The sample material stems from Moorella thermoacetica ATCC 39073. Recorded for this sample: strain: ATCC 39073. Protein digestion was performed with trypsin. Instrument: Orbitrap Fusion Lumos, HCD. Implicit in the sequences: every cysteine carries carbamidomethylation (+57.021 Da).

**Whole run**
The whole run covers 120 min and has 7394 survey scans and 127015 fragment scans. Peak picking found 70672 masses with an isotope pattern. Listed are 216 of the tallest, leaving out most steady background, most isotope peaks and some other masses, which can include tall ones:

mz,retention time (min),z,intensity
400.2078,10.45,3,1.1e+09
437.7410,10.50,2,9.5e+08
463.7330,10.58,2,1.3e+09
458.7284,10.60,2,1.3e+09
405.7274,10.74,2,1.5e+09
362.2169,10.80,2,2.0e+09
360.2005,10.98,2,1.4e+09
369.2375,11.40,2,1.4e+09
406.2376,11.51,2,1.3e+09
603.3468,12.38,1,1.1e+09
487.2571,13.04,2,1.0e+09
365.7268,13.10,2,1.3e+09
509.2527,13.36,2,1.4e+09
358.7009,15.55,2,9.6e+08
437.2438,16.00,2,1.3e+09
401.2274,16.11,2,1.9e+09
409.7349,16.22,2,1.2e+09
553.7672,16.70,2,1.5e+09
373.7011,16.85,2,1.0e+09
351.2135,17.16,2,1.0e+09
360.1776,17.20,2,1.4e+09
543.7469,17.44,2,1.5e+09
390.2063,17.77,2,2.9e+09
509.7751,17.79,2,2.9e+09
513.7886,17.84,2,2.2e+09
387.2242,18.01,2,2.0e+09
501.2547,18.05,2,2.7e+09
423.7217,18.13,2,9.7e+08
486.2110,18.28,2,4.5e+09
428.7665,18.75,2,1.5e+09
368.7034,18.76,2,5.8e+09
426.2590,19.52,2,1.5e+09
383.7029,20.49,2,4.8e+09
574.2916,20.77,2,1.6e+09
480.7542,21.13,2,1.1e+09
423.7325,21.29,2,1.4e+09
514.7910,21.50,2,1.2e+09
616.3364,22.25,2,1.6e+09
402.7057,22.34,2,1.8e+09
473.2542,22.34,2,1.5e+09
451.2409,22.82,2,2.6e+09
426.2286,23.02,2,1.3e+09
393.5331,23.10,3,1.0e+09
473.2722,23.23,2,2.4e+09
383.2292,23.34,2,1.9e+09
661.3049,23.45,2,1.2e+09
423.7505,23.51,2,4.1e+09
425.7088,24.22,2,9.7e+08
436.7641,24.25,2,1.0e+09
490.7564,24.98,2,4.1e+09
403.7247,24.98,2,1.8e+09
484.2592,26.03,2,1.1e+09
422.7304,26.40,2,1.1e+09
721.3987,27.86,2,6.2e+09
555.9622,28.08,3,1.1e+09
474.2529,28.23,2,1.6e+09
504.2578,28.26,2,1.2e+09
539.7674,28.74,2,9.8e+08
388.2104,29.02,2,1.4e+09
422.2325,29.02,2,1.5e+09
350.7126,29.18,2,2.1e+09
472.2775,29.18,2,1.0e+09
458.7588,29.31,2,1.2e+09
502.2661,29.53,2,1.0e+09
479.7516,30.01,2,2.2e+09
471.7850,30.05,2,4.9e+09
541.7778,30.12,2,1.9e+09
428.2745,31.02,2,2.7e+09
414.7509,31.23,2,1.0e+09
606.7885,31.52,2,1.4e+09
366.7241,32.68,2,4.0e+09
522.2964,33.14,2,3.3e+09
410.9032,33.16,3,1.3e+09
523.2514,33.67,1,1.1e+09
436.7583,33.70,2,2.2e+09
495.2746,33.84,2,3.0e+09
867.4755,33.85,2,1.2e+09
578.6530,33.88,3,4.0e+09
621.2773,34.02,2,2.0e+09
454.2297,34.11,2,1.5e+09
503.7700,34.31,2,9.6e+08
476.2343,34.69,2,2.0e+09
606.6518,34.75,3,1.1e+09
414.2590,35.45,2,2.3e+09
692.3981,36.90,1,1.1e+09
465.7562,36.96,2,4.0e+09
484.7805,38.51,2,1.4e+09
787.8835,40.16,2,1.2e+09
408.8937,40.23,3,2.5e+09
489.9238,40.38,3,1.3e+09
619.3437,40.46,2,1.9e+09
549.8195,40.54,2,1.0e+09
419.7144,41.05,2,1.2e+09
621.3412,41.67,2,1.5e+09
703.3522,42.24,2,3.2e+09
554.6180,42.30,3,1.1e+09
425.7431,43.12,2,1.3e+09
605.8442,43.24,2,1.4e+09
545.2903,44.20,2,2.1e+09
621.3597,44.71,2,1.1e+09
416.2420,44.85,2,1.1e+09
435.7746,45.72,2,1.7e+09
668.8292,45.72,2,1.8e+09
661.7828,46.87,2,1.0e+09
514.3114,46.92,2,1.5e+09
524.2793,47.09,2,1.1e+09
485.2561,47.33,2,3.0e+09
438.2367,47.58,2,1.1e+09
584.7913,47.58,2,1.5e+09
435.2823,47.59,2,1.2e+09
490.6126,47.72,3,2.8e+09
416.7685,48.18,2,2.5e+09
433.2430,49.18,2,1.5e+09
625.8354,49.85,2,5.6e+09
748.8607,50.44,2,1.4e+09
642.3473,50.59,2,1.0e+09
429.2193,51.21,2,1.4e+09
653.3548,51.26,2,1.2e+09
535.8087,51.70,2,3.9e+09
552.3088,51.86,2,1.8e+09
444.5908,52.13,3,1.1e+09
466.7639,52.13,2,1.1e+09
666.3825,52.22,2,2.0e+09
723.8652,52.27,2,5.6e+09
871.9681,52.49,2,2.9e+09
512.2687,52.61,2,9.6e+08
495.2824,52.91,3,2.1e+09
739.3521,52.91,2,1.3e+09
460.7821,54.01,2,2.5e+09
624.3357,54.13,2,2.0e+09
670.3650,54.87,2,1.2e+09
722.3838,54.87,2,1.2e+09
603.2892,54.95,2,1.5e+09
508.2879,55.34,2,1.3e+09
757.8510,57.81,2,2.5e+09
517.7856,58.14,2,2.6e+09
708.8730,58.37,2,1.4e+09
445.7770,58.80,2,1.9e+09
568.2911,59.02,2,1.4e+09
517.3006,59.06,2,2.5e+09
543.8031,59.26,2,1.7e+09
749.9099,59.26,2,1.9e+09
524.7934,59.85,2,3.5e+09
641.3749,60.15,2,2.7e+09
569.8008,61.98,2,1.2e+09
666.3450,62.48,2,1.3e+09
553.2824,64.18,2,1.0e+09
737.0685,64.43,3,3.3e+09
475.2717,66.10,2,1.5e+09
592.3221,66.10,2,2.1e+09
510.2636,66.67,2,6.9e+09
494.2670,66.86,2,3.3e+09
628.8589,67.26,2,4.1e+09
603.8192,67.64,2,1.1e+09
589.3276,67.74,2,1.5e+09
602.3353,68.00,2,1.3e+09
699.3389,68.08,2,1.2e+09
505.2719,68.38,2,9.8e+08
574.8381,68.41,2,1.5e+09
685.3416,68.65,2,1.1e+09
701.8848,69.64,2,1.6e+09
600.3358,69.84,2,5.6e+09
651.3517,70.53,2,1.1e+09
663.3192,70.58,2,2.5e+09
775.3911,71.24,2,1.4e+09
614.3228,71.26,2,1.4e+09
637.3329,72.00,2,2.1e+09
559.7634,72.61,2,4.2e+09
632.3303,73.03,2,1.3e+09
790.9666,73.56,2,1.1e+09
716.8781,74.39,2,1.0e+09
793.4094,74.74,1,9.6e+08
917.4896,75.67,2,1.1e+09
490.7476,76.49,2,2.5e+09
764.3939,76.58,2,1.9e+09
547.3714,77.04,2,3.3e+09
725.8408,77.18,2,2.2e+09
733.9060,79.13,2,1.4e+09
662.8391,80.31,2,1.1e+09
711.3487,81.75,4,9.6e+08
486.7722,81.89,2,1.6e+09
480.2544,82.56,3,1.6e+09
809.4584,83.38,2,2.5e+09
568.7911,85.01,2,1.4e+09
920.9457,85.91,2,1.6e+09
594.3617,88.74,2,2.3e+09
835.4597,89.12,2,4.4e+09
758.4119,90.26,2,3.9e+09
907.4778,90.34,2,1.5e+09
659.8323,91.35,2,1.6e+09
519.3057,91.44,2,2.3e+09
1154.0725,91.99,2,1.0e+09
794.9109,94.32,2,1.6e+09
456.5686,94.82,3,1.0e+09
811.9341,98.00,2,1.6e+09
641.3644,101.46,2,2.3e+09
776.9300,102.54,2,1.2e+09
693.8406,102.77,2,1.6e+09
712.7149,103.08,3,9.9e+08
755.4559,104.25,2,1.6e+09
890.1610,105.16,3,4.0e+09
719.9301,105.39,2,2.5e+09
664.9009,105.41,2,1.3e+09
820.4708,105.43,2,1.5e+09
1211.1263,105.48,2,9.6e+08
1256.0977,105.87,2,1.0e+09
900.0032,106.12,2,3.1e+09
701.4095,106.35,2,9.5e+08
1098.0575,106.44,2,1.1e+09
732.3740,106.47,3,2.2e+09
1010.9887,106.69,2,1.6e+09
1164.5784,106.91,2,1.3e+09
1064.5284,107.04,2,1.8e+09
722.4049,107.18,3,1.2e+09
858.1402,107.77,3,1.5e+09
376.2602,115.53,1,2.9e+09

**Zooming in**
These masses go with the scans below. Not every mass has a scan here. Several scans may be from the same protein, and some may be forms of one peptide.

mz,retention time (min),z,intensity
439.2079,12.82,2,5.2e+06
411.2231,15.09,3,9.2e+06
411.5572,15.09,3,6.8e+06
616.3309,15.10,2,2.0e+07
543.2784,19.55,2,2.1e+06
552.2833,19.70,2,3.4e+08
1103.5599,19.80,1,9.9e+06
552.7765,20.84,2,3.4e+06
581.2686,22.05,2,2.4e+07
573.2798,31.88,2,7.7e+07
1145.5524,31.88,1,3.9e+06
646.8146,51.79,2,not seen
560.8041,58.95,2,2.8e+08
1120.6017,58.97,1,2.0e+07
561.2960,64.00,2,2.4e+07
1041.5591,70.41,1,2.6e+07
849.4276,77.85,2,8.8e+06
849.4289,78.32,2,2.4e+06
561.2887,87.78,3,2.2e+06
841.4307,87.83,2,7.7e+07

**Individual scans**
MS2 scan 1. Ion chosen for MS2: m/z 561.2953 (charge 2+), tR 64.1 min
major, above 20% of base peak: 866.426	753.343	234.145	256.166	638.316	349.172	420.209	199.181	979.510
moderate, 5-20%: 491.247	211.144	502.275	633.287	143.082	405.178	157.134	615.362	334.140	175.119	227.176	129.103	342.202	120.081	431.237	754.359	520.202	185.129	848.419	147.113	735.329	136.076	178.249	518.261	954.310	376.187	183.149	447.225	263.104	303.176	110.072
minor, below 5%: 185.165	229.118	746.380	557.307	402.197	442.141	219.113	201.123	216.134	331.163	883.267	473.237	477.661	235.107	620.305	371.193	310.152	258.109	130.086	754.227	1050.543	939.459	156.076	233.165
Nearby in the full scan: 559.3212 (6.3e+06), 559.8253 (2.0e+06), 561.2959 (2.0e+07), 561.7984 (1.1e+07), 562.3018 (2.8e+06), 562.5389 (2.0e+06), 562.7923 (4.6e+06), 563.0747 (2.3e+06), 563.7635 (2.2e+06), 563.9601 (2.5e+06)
Explained peaks:
y1 +K: 147.11
y2 +S: 234.15
y3 +N(+0.98): 349.17
y4 +A: 420.21
y5 +A: 491.25
y6 +F: 638.32
y7 +D: 753.34
y8 +L: 866.43
y9 +I: 979.51
y10 +A: 1050.54
b2 +AA: 143.08
b3 +I: 256.17
y1-H2O: 129.10
y1-NH3: 130.09
y2-H2O: 216.13
y3-H2O: 331.16
y4-H2O: 402.20
y5-H2O: 473.24
y6-H2O: 620.31
y7-H2O: 735.33
y8-H2O: 848.42
int(AI-CO): 157.13
int(AI): 185.13
int(IL-CO): 199.18
int(LD-CO): 201.12
int(FA): 219.11
int(IL): 227.18
int(LD): 229.12
int(DF-CO): 235.11
int(AAN(+0.98)): 258.11
int(DF): 263.10
int(DFA): 334.14
int(ILD): 342.20
int(LDF): 376.19
int(DFAA): 405.18
int(LDFA): 447.23
immonium F: 120.08
Sequence: AAILDFAAN(+0.98)SK, very high, 99%
From: Dissimilatory sulfite reductase B (Moth_1599, Q2RI34)

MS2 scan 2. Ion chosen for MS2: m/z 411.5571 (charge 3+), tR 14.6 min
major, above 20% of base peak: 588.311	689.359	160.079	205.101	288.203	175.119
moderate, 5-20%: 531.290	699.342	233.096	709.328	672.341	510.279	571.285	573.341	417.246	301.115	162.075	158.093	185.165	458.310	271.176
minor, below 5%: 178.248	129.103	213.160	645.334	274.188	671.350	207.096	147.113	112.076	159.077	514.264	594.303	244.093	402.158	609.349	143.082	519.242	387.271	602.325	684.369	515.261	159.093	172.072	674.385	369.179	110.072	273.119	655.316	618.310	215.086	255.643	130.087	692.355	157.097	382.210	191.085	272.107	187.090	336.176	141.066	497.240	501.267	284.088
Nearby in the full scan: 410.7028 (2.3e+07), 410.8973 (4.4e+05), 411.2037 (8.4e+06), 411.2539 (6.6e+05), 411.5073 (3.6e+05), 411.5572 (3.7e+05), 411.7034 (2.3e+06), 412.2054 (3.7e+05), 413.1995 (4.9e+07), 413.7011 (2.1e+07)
Explained peaks:
y1 +K: 147.11
y4 +NEE: 519.24
y5 +V: 618.31
b3 +KAA: 271.18
b5 +TE: 501.27
y1-H2O: 129.10
y1-NH3: 130.09
Sequence: KAATELVNEEK selected as M+1, low, 60%
From: Dissimilatory sulfite reductase B (Moth_1599, Q2RI34), if the peptide is right

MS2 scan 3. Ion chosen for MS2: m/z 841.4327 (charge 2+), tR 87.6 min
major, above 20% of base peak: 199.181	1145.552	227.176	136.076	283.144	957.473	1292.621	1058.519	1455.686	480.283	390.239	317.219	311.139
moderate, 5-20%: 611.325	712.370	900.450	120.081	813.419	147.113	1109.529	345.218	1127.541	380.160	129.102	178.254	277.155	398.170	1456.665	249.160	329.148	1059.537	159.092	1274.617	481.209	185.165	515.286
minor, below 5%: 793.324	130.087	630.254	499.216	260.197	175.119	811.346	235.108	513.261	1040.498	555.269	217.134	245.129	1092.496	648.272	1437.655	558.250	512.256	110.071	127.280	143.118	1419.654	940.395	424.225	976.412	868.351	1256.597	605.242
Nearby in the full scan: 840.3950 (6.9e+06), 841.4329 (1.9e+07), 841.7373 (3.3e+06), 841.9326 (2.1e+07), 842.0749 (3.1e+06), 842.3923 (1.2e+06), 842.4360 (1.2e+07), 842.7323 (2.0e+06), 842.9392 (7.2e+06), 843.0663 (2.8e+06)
Explained peaks:
y1 +K: 147.11
y2 +L: 260.20
y3 +G: 317.22
y4 +Y: 480.28
y5 +M: 611.33
y6 +T: 712.37
y7 +T: 813.42
y8 +S: 900.45
y9 +G: 957.47
y10 +T: 1058.52
y11 +S: 1145.55
y12 +F: 1292.62
y13 +Y: 1455.69
b2 +LI: 227.18
b3 +Y: 390.24
y1-H2O: 129.10
y1-NH3: 130.09
y11-H2O: 1127.54
y12-H2O: 1274.62
a2: 199.18
int(FS): 235.11
int(IY-CO): 249.16
int(IY): 277.16
int(YF-CO): 283.14
int(YF): 311.14
int(YFS-H2O): 380.16
int(YFS): 398.17
int(IYF): 424.23
int(YFST): 499.22
immonium F: 120.08
immonium Y: 136.08
Sequence: LIYFSTGSTTMYGLK, very high, 99%
From: Dissimilatory sulfite reductase B (Moth_1599, Q2RI34)

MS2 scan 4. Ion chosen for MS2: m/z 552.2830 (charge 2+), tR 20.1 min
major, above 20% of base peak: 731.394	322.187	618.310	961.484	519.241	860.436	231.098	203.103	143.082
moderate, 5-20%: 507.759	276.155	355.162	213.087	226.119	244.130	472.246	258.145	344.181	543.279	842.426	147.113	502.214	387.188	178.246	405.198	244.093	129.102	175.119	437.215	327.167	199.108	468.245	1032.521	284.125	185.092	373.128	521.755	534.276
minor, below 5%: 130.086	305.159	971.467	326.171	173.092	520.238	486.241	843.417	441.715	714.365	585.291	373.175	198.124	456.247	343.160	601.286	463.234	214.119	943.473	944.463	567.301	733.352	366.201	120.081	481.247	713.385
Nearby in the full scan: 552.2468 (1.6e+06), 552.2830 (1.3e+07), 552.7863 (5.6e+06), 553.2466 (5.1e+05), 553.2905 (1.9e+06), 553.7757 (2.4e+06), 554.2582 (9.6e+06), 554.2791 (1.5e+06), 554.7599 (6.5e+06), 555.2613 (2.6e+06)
Explained peaks:
y1 +K: 147.11
y2 +E: 276.16
y3 +E: 405.20
y4 +N: 519.24
y5 +V: 618.31
y6 +L: 731.39
y6(2+): 366.20
y7 +E: 860.44
y8 +T: 961.48
y8(2+): 481.25
y9 +A: 1032.52
b2 +AA: 143.08
b3 +T: 244.13
b4 +E: 373.18
y1-H2O: 129.10
y1-NH3: 130.09
y2-H2O: 258.15
y3-H2O: 387.19
y4-NH3: 502.21
y5-NH3: 601.29
y6-H2O: 713.39
y6-NH3: 714.37
y7-H2O: 842.43
y7-NH3: 843.42
y8-H2O: 943.47
y8-NH3: 944.46
y8-H2O(2+): 472.25
y9-H2O(2+): 507.76
b3-H2O: 226.12
b4-H2O: 355.16
b5-H2O: 468.25
precursor-H2O(2+): 543.28
int(AT): 173.09
int(TE-CO): 203.10
int(TE-H2O): 213.09
int(VN): 214.12
int(TE): 231.10
int(NE): 244.09
int(TEL-H2O): 326.17
int(VNE): 343.16
int(TEL): 344.18
int(ELVN): 456.25
Sequence: AATELVNEEK, very high, 99%
From: Dissimilatory sulfite reductase B (Moth_1599, Q2RI34)

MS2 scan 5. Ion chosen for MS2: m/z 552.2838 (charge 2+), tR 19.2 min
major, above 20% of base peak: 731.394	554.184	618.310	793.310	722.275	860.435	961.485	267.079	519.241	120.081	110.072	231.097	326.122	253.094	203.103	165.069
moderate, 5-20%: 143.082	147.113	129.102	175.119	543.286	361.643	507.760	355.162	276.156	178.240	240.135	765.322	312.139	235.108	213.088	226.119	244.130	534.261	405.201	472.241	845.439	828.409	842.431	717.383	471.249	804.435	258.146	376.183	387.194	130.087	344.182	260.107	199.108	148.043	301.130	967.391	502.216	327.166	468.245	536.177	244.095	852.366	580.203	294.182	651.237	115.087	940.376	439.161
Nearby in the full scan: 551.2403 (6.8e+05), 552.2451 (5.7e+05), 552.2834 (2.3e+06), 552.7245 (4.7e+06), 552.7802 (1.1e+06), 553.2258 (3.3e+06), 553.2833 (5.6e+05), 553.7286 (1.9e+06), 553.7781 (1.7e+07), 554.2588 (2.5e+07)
Same precursor as scan 4. Recurring here: that scan's y1, y2, y3, y4, y5, y6, y7 and y8.
Explained peaks:
y1 +K: 147.11
y2 +E: 276.16
y3 +E: 405.20
y4 +N: 519.24
y5 +V: 618.31
y6 +L: 731.39
y7 +E: 860.44
y8 +T: 961.49
b2 +AA: 143.08
b3 +T: 244.13
b8: 828.41
y1-H2O: 129.10
y1-NH3: 130.09
y2-H2O: 258.15
y4-NH3: 502.22
y7-H2O: 842.43
y8-H2O(2+): 472.24
y9-H2O(2+): 507.76
b3-H2O: 226.12
b4-H2O: 355.16
b5-H2O: 468.25
a2: 115.09
int(TE-CO): 203.10
int(TE-H2O): 213.09
int(TE): 231.10
int(NE): 244.10
int(TEL): 344.18
Sequence: AATELVNEEK, very high, 99%
From: Dissimilatory sulfite reductase B (Moth_1599, Q2RI34)

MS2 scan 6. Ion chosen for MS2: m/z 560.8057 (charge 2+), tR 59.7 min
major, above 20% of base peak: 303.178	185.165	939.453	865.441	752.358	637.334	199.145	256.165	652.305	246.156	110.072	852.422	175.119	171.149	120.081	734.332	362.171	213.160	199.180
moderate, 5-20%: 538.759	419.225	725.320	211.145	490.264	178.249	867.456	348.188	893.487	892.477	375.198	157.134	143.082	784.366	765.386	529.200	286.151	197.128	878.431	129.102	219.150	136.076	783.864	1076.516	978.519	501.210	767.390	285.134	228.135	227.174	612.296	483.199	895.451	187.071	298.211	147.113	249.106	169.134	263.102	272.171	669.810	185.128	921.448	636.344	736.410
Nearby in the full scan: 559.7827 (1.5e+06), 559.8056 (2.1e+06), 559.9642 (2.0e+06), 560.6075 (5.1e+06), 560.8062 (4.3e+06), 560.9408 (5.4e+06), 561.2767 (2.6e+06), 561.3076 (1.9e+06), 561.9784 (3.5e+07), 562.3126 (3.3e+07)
Relative to scan 1, the neutral mass is about 0.98 Da lighter. The peaks in common include that scan's b2, b3 and y1. Moved by the same mass: that scan's y3 to 348.19, y4 to 419.23, y5 to 490.26, y6 to 637.33, y7 to 752.36.
Explained peaks:
y1 +K: 147.11
y3 +NS: 348.19
y4 +A: 419.23
y5 +A: 490.26
y6 +F: 637.33
y7 +D: 752.36
y8 +L: 865.44
y9 +I: 978.52
b2 +AA: 143.08
b3 +I: 256.17
y1-H2O: 129.10
int(AIL): 298.21
immonium F: 120.08
Sequence: AAILDFAANSK, very high, 99%
From: Dissimilatory sulfite reductase B (Moth_1599, Q2RI34)
Probable second peptide in the scan: LVEDFHSSISFDQR (3+), giving y1 175.12, b2 213.16, y2 303.18, y5 652.31, y6 765.39, y7 852.42, y8 939.45, y9 1076.52

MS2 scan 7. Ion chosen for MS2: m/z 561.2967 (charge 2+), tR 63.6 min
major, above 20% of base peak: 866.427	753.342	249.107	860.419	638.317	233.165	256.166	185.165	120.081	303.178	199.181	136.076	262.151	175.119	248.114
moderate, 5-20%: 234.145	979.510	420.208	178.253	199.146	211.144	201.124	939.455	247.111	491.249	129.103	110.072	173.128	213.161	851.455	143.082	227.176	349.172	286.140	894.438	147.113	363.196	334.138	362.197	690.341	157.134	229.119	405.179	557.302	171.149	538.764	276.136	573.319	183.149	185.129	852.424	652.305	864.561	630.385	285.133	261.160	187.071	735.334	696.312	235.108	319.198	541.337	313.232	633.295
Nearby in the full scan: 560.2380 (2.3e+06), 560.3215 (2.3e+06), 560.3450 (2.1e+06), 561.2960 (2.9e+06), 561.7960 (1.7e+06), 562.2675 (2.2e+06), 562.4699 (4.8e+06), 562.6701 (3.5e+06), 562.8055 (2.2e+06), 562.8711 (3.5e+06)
Same precursor as scan 1. The peaks in common include that scan's y2, y3, y4, y5, y6, y7, y8 and y9.
Explained peaks:
y1 +K: 147.11
y2 +S: 234.15
y3 +N(+0.98): 349.17
y4 +A: 420.21
y5 +A: 491.25
y6 +F: 638.32
y7 +D: 753.34
y8 +L: 866.43
y9 +I: 979.51
b2 +AA: 143.08
b3 +I: 256.17
y1-H2O: 129.10
y7-H2O: 735.33
int(DFA): 334.14
int(DFAA): 405.18
immonium F: 120.08
Sequence: AAILDFAAN(+0.98)SK, very high, 99%
From: Dissimilatory sulfite reductase B (Moth_1599, Q2RI34)

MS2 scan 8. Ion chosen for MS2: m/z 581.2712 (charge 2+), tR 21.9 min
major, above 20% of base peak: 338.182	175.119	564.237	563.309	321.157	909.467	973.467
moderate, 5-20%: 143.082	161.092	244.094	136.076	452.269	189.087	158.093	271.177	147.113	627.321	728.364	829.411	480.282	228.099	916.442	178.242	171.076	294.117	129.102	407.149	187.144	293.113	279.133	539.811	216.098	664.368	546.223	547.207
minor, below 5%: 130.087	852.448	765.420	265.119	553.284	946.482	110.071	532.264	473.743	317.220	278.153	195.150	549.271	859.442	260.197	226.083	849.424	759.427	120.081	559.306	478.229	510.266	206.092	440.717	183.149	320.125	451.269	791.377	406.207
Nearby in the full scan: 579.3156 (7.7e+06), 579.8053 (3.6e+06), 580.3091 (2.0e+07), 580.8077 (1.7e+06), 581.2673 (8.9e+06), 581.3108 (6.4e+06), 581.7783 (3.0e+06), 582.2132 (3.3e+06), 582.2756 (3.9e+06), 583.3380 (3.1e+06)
Against scan 3, the neutral mass is about 520.32 Da lighter. The peaks in common include scan 3's y1, y2, y3 and y4.
Explained peaks:
y1 +K: 147.11
y2 +L: 260.20
y3 +G: 317.22
y4 +Y: 480.28
y5 +M(+15.99): 627.32
y6 +T: 728.36
y7 +T: 829.41
y8 +S: 916.44
y9 +G: 973.47
b2 +ST: 189.09
y1-H2O: 129.10
y1-NH3: 130.09
y6-CH4SO: 664.37
y7-CH4SO: 765.42
y7-H2O(2+): 406.21
y8-CH4SO: 852.45
y9-CH4SO: 909.47
y9-H2O(2+): 478.23
b2-H2O: 171.08
b3-H2O: 228.10
a2: 161.09
immonium Y: 136.08
Sequence: STGSTTM(+15.99)YGLK, high, 90%
From: Dissimilatory sulfite reductase B (Moth_1599, Q2RI34)

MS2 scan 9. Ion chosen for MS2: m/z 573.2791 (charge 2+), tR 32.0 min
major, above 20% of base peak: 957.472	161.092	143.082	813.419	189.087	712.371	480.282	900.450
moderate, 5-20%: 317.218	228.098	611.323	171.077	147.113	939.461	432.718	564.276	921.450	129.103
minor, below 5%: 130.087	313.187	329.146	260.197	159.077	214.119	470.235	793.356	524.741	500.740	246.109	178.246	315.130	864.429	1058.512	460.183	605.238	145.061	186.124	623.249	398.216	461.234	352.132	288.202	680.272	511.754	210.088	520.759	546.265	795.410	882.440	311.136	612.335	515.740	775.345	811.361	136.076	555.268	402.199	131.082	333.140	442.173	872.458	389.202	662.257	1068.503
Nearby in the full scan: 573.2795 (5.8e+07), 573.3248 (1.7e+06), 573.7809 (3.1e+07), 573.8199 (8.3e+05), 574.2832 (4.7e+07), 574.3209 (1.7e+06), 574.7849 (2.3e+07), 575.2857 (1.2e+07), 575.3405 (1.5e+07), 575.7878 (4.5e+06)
Relative to scan 8, the neutral mass is about 15.98 Da lighter. Recurring here: scan 8's b2, y1, y2, y3 and y4. Moved by the same mass: that scan's y5 to 611.32, y6 to 712.37, y7 to 813.42, y8 to 900.45, y9 to 957.47.
Explained peaks:
y1 +K: 147.11
y2 +L: 260.20
y3 +G: 317.22
y4 +Y: 480.28
y5 +M: 611.32
y6 +T: 712.37
y7 +T: 813.42
y8 +S: 900.45
y9 +G: 957.47
y10 +T: 1058.51
b2 +ST: 189.09
b3 +G: 246.11
b4 +S: 333.14
y1-H2O: 129.10
y1-NH3: 130.09
y7-H2O: 795.41
y8-H2O: 882.44
y9-H2O: 939.46
y9-H2O(2+): 470.24
y10-H2O(2+): 520.76
b2-H2O: 171.08
b3-H2O: 228.10
b4-H2O: 315.13
a2: 161.09
precursor-H2O(2+): 564.28
int(TG-CO): 131.08
int(GS): 145.06
int(TG): 159.08
int(MYG): 352.13
immonium Y: 136.08
Sequence: STGSTTMYGLK, very high, 99%
From: Dissimilatory sulfite reductase B (Moth_1599, Q2RI34)

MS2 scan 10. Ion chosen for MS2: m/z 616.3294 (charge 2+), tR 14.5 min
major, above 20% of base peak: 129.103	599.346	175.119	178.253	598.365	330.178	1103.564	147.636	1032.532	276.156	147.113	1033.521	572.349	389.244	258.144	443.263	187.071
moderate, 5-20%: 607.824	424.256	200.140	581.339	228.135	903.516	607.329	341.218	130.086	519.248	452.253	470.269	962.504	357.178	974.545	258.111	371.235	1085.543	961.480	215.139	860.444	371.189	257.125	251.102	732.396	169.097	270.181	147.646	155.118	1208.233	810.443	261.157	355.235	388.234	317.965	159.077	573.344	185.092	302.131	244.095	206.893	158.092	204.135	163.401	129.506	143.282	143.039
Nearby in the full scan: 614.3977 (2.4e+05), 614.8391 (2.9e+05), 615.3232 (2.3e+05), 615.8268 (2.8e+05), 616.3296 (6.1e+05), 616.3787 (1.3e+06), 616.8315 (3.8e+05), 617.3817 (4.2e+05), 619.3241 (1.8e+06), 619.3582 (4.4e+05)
Against scan 5, the neutral mass is about 128.09 Da heavier. Recurring here: that scan's y1, y2, y4, y7 and y8.
Explained peaks:
y1 +K: 147.11
y2 +E: 276.16
y4 +NE: 519.25
y7 +ELV: 860.44
y8 +T: 961.48
y9 +A: 1032.53
y10 +A: 1103.56
b2 +KA: 200.14
b10: 1085.54
y1-H2O: 129.10
y1-NH3: 130.09
y2-H2O: 258.14
b8-NH3: 810.44
precursor-H2O(2+): 607.33
precursor-NH3(2+): 607.82
Sequence: KAATELVNEEK, very high, 99%
From: Dissimilatory sulfite reductase B (Moth_1599, Q2RI34)

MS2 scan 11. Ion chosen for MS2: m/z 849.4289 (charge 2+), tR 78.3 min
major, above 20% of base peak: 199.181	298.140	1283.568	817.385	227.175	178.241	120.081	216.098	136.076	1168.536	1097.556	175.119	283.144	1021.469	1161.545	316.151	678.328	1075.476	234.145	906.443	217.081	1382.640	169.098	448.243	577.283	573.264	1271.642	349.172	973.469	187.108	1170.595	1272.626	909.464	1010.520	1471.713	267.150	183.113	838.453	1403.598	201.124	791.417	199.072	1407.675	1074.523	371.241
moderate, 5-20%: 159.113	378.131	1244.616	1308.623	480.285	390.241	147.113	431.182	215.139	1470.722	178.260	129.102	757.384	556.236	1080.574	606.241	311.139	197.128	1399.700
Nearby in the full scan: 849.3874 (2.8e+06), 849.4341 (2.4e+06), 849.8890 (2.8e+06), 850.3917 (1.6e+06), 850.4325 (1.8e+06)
Relative to scan 3, the neutral mass is about 15.99 Da heavier. Shared peaks include that scan's b2, b3, y1 and y4. Moved by the same mass: scan 3's y9 to 973.47, y10 to 1074.52, y11 to 1161.55, y12 to 1308.62.
Explained peaks:
y1 +K: 147.11
y4 +YGL: 480.29
y9: 973.47
y10 +T: 1074.52
y11 +S: 1161.55
y12 +F: 1308.62
b2 +LI: 227.18
b3 +Y: 390.24
y1-H2O: 129.10
y10-CH4SO: 1010.52
y11-CH4SO: 1097.56
y12-CH4SO: 1244.62
a2: 199.18
immonium F: 120.08
immonium Y: 136.08
Sequence: LIYFSTGSTTM(+15.99)YGLK, very high, 99%
From: Dissimilatory sulfite reductase B (Moth_1599, Q2RI34)
Probable second peptide in the scan: VSEVDFDDLTEVDSK (2+), giving b2 187.11, y2 234.15, b3 316.15, y3 349.17, y4 448.24, y5 577.28, y7 791.42, y8 906.44, y9 1021.47, y10 1168.54, y11 1283.57, y12 1382.64

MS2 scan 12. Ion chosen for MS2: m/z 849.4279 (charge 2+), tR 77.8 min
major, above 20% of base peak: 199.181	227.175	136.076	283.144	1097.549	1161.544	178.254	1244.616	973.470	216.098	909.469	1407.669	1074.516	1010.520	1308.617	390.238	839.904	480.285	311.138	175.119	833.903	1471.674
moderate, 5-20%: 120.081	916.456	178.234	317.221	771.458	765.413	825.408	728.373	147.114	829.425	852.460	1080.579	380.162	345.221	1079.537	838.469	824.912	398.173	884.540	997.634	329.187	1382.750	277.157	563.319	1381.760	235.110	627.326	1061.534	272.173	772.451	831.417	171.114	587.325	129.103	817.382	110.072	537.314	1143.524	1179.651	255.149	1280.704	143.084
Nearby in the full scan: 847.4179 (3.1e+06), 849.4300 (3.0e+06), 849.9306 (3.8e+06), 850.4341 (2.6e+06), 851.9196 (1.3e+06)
Same precursor as scan 11. Shared peaks include that scan's b2, b3, y1, y4, y9, y10, y11 and y12.
Explained peaks:
y1 +K: 147.11
y3 +GL: 317.22
y4 +Y: 480.29
y5 +M(+15.99): 627.33
y6 +T: 728.37
y7 +T: 829.43
y8 +S: 916.46
y9 +G: 973.47
y10 +T: 1074.52
y11 +S: 1161.54
y12 +F: 1308.62
y13 +Y: 1471.67
b2 +LI: 227.18
b3 +Y: 390.24
b4 +F: 537.31
y1-H2O: 129.10
y5-CH4SO: 563.32
y9-CH4SO: 909.47
y10-CH4SO: 1010.52
y11-CH4SO: 1097.55
y11-H2O: 1143.52
a2: 199.18
int(GL): 171.11
int(FS): 235.11
int(IY): 277.16
int(YF-CO): 283.14
int(YF): 311.14
int(YFS-H2O): 380.16
int(YFS): 398.17
immonium F: 120.08
immonium Y: 136.08
Sequence: LIYFSTGSTTM(+15.99)YGLK, very high, 99%
From: Dissimilatory sulfite reductase B (Moth_1599, Q2RI34)

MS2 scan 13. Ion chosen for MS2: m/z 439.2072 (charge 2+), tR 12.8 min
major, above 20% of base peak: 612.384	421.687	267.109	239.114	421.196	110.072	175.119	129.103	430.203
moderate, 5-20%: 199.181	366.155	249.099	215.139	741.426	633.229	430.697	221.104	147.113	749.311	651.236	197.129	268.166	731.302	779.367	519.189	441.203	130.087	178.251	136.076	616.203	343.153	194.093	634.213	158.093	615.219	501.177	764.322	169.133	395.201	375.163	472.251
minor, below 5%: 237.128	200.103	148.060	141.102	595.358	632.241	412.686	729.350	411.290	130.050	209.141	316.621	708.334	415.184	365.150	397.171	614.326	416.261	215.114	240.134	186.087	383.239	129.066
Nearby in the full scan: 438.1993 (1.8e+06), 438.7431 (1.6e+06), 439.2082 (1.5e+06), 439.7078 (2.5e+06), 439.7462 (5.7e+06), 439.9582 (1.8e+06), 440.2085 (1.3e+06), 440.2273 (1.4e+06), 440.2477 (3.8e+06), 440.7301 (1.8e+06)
Explained peaks: no ion series assigned
Sequence: unidentified

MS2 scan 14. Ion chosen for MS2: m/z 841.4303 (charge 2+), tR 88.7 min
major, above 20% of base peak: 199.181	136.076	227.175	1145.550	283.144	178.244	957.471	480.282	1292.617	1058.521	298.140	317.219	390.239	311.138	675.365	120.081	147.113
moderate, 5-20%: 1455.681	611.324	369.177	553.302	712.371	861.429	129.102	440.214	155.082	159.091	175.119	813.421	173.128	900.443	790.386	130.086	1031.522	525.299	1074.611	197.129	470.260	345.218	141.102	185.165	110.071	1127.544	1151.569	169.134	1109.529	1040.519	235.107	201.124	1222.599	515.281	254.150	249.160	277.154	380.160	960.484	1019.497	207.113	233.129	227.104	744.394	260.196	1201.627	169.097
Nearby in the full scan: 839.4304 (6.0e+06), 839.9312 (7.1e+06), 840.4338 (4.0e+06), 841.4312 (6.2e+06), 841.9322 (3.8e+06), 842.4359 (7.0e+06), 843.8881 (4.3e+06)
Same precursor as scan 3. The peaks in common include scan 3's y6, y7, y8, y9, y10, y11, y12 and y13.
Explained peaks:
y1 +K: 147.11
y2 +L: 260.20
y3 +G: 317.22
y4 +Y: 480.28
y5 +M: 611.32
y6 +T: 712.37
y7 +T: 813.42
y8 +S: 900.44
y9 +G: 957.47
y10 +T: 1058.52
y11 +S: 1145.55
y12 +F: 1292.62
y13 +Y: 1455.68
b2 +LI: 227.18
b3 +Y: 390.24
y1-H2O: 129.10
y1-NH3: 130.09
y10-H2O: 1040.52
y11-H2O: 1127.54
a2: 199.18
int(FS-CO): 207.11
int(FS): 235.11
int(IY-CO): 249.16
int(IY): 277.15
int(YF-CO): 283.14
int(YF): 311.14
immonium F: 120.08
immonium Y: 136.08
Sequence: LIYFSTGSTTMYGLK, very high, 99%
From: Dissimilatory sulfite reductase B (Moth_1599, Q2RI34)

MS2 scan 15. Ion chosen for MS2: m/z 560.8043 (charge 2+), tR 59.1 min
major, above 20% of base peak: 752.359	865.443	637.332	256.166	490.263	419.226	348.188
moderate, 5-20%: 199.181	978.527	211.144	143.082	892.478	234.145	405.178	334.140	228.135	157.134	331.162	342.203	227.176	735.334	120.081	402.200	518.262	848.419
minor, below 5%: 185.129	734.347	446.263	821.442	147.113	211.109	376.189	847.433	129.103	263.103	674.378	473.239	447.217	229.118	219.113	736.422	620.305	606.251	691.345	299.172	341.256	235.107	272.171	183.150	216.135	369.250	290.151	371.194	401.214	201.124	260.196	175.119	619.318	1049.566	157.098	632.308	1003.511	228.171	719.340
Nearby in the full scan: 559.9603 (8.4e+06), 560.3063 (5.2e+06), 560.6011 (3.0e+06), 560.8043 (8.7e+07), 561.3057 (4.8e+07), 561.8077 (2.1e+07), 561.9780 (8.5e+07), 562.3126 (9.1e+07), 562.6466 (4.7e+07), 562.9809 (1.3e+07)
Same precursor as scan 6. Recurring here: scan 6's y1, y3, y4, y5, y6, y7, y8 and y9.
Explained peaks:
y1 +K: 147.11
y2 +S: 234.15
y3 +N: 348.19
y4 +A: 419.23
y5 +A: 490.26
y6 +F: 637.33
y7 +D: 752.36
y8 +L: 865.44
y9 +I: 978.53
y10 +A: 1049.57
b2 +AA: 143.08
b3 +I: 256.17
b4 +L: 369.25
y1-H2O: 129.10
y2-H2O: 216.14
y3-NH3: 331.16
y4-H2O: 401.21
y4-NH3: 402.20
y5-NH3: 473.24
y6-H2O: 619.32
y6-NH3: 620.31
y7-H2O: 734.35
y7-NH3: 735.33
y8-H2O: 847.43
y8-NH3: 848.42
a3: 228.17
a4: 341.26
int(AI-CO): 157.13
int(AI): 185.13
int(IL-CO): 199.18
int(LD-CO): 201.12
int(FA): 219.11
int(IL): 227.18
int(LD): 229.12
int(DF-CO): 235.11
int(DF): 263.10
int(FAA): 290.15
int(DFA): 334.14
int(ILD): 342.20
int(LDF): 376.19
int(DFAA): 405.18
immonium F: 120.08
Sequence: AAILDFAANSK, very high, 99%
From: Dissimilatory sulfite reductase B (Moth_1599, Q2RI34)

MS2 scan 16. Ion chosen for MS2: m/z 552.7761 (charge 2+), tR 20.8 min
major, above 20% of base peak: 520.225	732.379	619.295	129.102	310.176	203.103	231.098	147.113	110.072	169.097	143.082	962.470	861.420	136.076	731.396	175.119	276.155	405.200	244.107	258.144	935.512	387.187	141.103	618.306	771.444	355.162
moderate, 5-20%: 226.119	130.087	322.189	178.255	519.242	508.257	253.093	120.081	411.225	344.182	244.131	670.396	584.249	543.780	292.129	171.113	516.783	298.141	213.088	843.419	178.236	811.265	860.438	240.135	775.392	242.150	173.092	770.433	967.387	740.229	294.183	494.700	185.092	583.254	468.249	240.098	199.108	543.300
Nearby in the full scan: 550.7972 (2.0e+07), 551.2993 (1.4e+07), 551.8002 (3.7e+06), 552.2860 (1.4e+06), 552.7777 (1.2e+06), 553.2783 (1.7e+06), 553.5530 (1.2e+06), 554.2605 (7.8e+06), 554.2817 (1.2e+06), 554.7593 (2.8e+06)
Relative to scan 5, the neutral mass is about 0.98 Da heavier. The peaks in common include scan 5's b2, b3, y1, y2 and y3. Shifted by that mass: that scan's y4 to 520.23, y5 to 619.30, y6 to 732.38, y7 to 861.42, y8 to 962.47.
Explained peaks:
y1 +K: 147.11
y2 +E: 276.16
y3 +E: 405.20
y4 +N(+0.98): 520.23
y5 +V: 619.30
y6 +L: 732.38
y7 +E: 861.42
y8 +T: 962.47
b2 +AA: 143.08
b3 +T: 244.13
y1-H2O: 129.10
y1-NH3: 130.09
y2-H2O: 258.14
y3-H2O: 387.19
y7-H2O: 843.42
y9-H2O(2+): 508.26
b3-H2O: 226.12
b4-H2O: 355.16
b5-H2O: 468.25
int(AT): 173.09
int(TE-CO): 203.10
int(TE-H2O): 213.09
int(TE): 231.10
int(TEL): 344.18
Sequence: AATELVN(+0.98)EEK, very high, 98%
From: Dissimilatory sulfite reductase B (Moth_1599, Q2RI34)

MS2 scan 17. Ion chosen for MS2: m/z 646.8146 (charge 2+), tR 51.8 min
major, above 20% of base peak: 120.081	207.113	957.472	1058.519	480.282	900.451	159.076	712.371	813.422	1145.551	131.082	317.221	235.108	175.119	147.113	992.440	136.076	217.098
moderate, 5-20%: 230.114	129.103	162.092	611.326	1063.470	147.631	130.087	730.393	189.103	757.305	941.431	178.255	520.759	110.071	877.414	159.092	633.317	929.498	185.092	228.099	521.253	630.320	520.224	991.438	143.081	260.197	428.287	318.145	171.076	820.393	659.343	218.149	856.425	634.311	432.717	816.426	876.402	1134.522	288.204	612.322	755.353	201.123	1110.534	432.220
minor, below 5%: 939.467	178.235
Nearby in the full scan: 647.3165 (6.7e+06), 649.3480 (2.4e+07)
Compared with scan 9, this peptide measures about 147.07 Da heavier. Shared peaks include that scan's y3, y4, y5, y6, y7, y8, y9 and y10.
Explained peaks:
y1 +K: 147.11
y2 +L: 260.20
y3 +G: 317.22
y4 +Y: 480.28
y5 +M: 611.33
y6 +T: 712.37
y7 +T: 813.42
y8 +S: 900.45
y9 +G: 957.47
y10 +T: 1058.52
y11 +S: 1145.55
b2 +FS: 235.11
y1-H2O: 129.10
y1-NH3: 130.09
y9-H2O: 939.47
y10-H2O(2+): 520.76
y10-NH3(2+): 521.25
b2-H2O: 217.10
b3-H2O: 318.15
a2: 207.11
int(TG-CO): 131.08
int(TG): 159.08
immonium F: 120.08
immonium Y: 136.08
Sequence: FSTGSTTMYGLK, very high, 99%
From: Dissimilatory sulfite reductase B (Moth_1599, Q2RI34)

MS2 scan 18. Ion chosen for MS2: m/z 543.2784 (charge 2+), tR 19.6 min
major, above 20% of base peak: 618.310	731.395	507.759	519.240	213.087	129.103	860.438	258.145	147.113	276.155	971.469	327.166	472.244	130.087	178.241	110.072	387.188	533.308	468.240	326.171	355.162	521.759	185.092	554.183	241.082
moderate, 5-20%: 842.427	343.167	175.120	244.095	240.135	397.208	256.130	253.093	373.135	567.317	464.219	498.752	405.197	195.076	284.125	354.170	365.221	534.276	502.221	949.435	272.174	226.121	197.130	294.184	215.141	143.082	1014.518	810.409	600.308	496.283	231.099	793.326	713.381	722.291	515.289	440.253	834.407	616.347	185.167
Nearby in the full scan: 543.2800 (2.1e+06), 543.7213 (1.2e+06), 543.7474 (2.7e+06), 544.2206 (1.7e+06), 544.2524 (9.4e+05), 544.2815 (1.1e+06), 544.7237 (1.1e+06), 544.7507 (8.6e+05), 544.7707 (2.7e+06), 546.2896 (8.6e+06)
Against scan 4, this peptide measures about 18.01 Da lighter. Shared peaks include that scan's b2, y1, y2, y3, y4, y5, y6 and y7. Shifted by that mass, divided by the ion's charge: that scan's b3 to 226.12, b4 to 355.16, y8(2+) to 472.24, y9 to 1014.52.
Explained peaks:
y1 +K: 147.11
y2 +E: 276.16
y3 +E: 405.20
y4 +N: 519.24
y5 +V: 618.31
y6 +L: 731.40
y7 +E: 860.44
y8(2+) +T(-18.01): 472.24
y9 +A: 1014.52
y9(2+): 507.76
b2 +AA: 143.08
b3 +T(-18.01): 226.12
b4 +E: 355.16
b5 +L: 468.24
b6 +V: 567.32
b8 +NE: 810.41
y1-H2O: 129.10
y1-NH3: 130.09
y2-H2O: 258.15
y3-H2O: 387.19
y4-NH3: 502.22
y5-H2O: 600.31
y6-H2O: 713.38
y7-H2O: 842.43
y9-H2O(2+): 498.75
a4: 327.17
a5: 440.25
precursor-H2O(2+): 534.28
int(T(-18.01)E-CO): 185.09
int(T(-18.01)E-H2O): 195.08
int(T(-18.01)E): 213.09
int(NE): 244.10
int(AT(-18.01)E): 284.13
int(T(-18.01)EL): 326.17
int(NEE): 373.14
int(AT(-18.01)EL): 397.21
Sequence: AAT(-18.01)ELVNEEK, high, 85%; AATE(-18.01)LVNEEK, very low, 5%
Same sequence; the site is what is uncertain.
From: Dissimilatory sulfite reductase B (Moth_1599, Q2RI34)

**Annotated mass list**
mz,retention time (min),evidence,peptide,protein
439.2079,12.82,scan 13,not assigned,-
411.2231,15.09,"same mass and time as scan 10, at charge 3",KAATELVNEEK,Dissimilatory sulfite reductase B (Q2RI34)
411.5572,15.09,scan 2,KAATELVNEEK selected as M+1 (uncertain),"Dissimilatory sulfite reductase B (Q2RI34), if the peptide is right"
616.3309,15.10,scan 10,KAATELVNEEK,Dissimilatory sulfite reductase B (Q2RI34)
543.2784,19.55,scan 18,AAT(-18.01)ELVNEEK (site uncertain),Dissimilatory sulfite reductase B (Q2RI34)
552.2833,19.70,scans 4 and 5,AATELVNEEK,Dissimilatory sulfite reductase B (Q2RI34)
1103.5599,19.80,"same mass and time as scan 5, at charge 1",AATELVNEEK,Dissimilatory sulfite reductase B (Q2RI34)
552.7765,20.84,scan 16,AATELVN(+0.98)EEK,Dissimilatory sulfite reductase B (Q2RI34)
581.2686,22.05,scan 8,STGSTTM(+15.99)YGLK,Dissimilatory sulfite reductase B (Q2RI34)
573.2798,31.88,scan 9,STGSTTMYGLK,Dissimilatory sulfite reductase B (Q2RI34)
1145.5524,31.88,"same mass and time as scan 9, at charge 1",STGSTTMYGLK,Dissimilatory sulfite reductase B (Q2RI34)
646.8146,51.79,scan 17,FSTGSTTMYGLK,Dissimilatory sulfite reductase B (Q2RI34)
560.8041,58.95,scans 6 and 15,AAILDFAANSK,Dissimilatory sulfite reductase B (Q2RI34)
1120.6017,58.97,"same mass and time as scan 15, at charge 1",AAILDFAANSK,Dissimilatory sulfite reductase B (Q2RI34)
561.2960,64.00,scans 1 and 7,AAILDFAAN(+0.98)SK,Dissimilatory sulfite reductase B (Q2RI34)
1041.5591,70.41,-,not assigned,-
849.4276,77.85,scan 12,LIYFSTGSTTM(+15.99)YGLK,Dissimilatory sulfite reductase B (Q2RI34)
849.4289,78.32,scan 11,LIYFSTGSTTM(+15.99)YGLK,Dissimilatory sulfite reductase B (Q2RI34)
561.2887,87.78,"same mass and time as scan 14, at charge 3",LIYFSTGSTTMYGLK,Dissimilatory sulfite reductase B (Q2RI34)
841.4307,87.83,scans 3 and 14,LIYFSTGSTTMYGLK,Dissimilatory sulfite reductase B (Q2RI34)

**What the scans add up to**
- Scans 1, 3, 4, 5, 6, 7, 8, 9, 10, 11, 12, 14, 15, 16, 17 and 18: 6 peptides of Dissimilatory sulfite reductase B (Moth_1599, Q2RI34). These scans cover residues 7-17 and 44-69 of its 77 residues. Scan 2 may belong here too.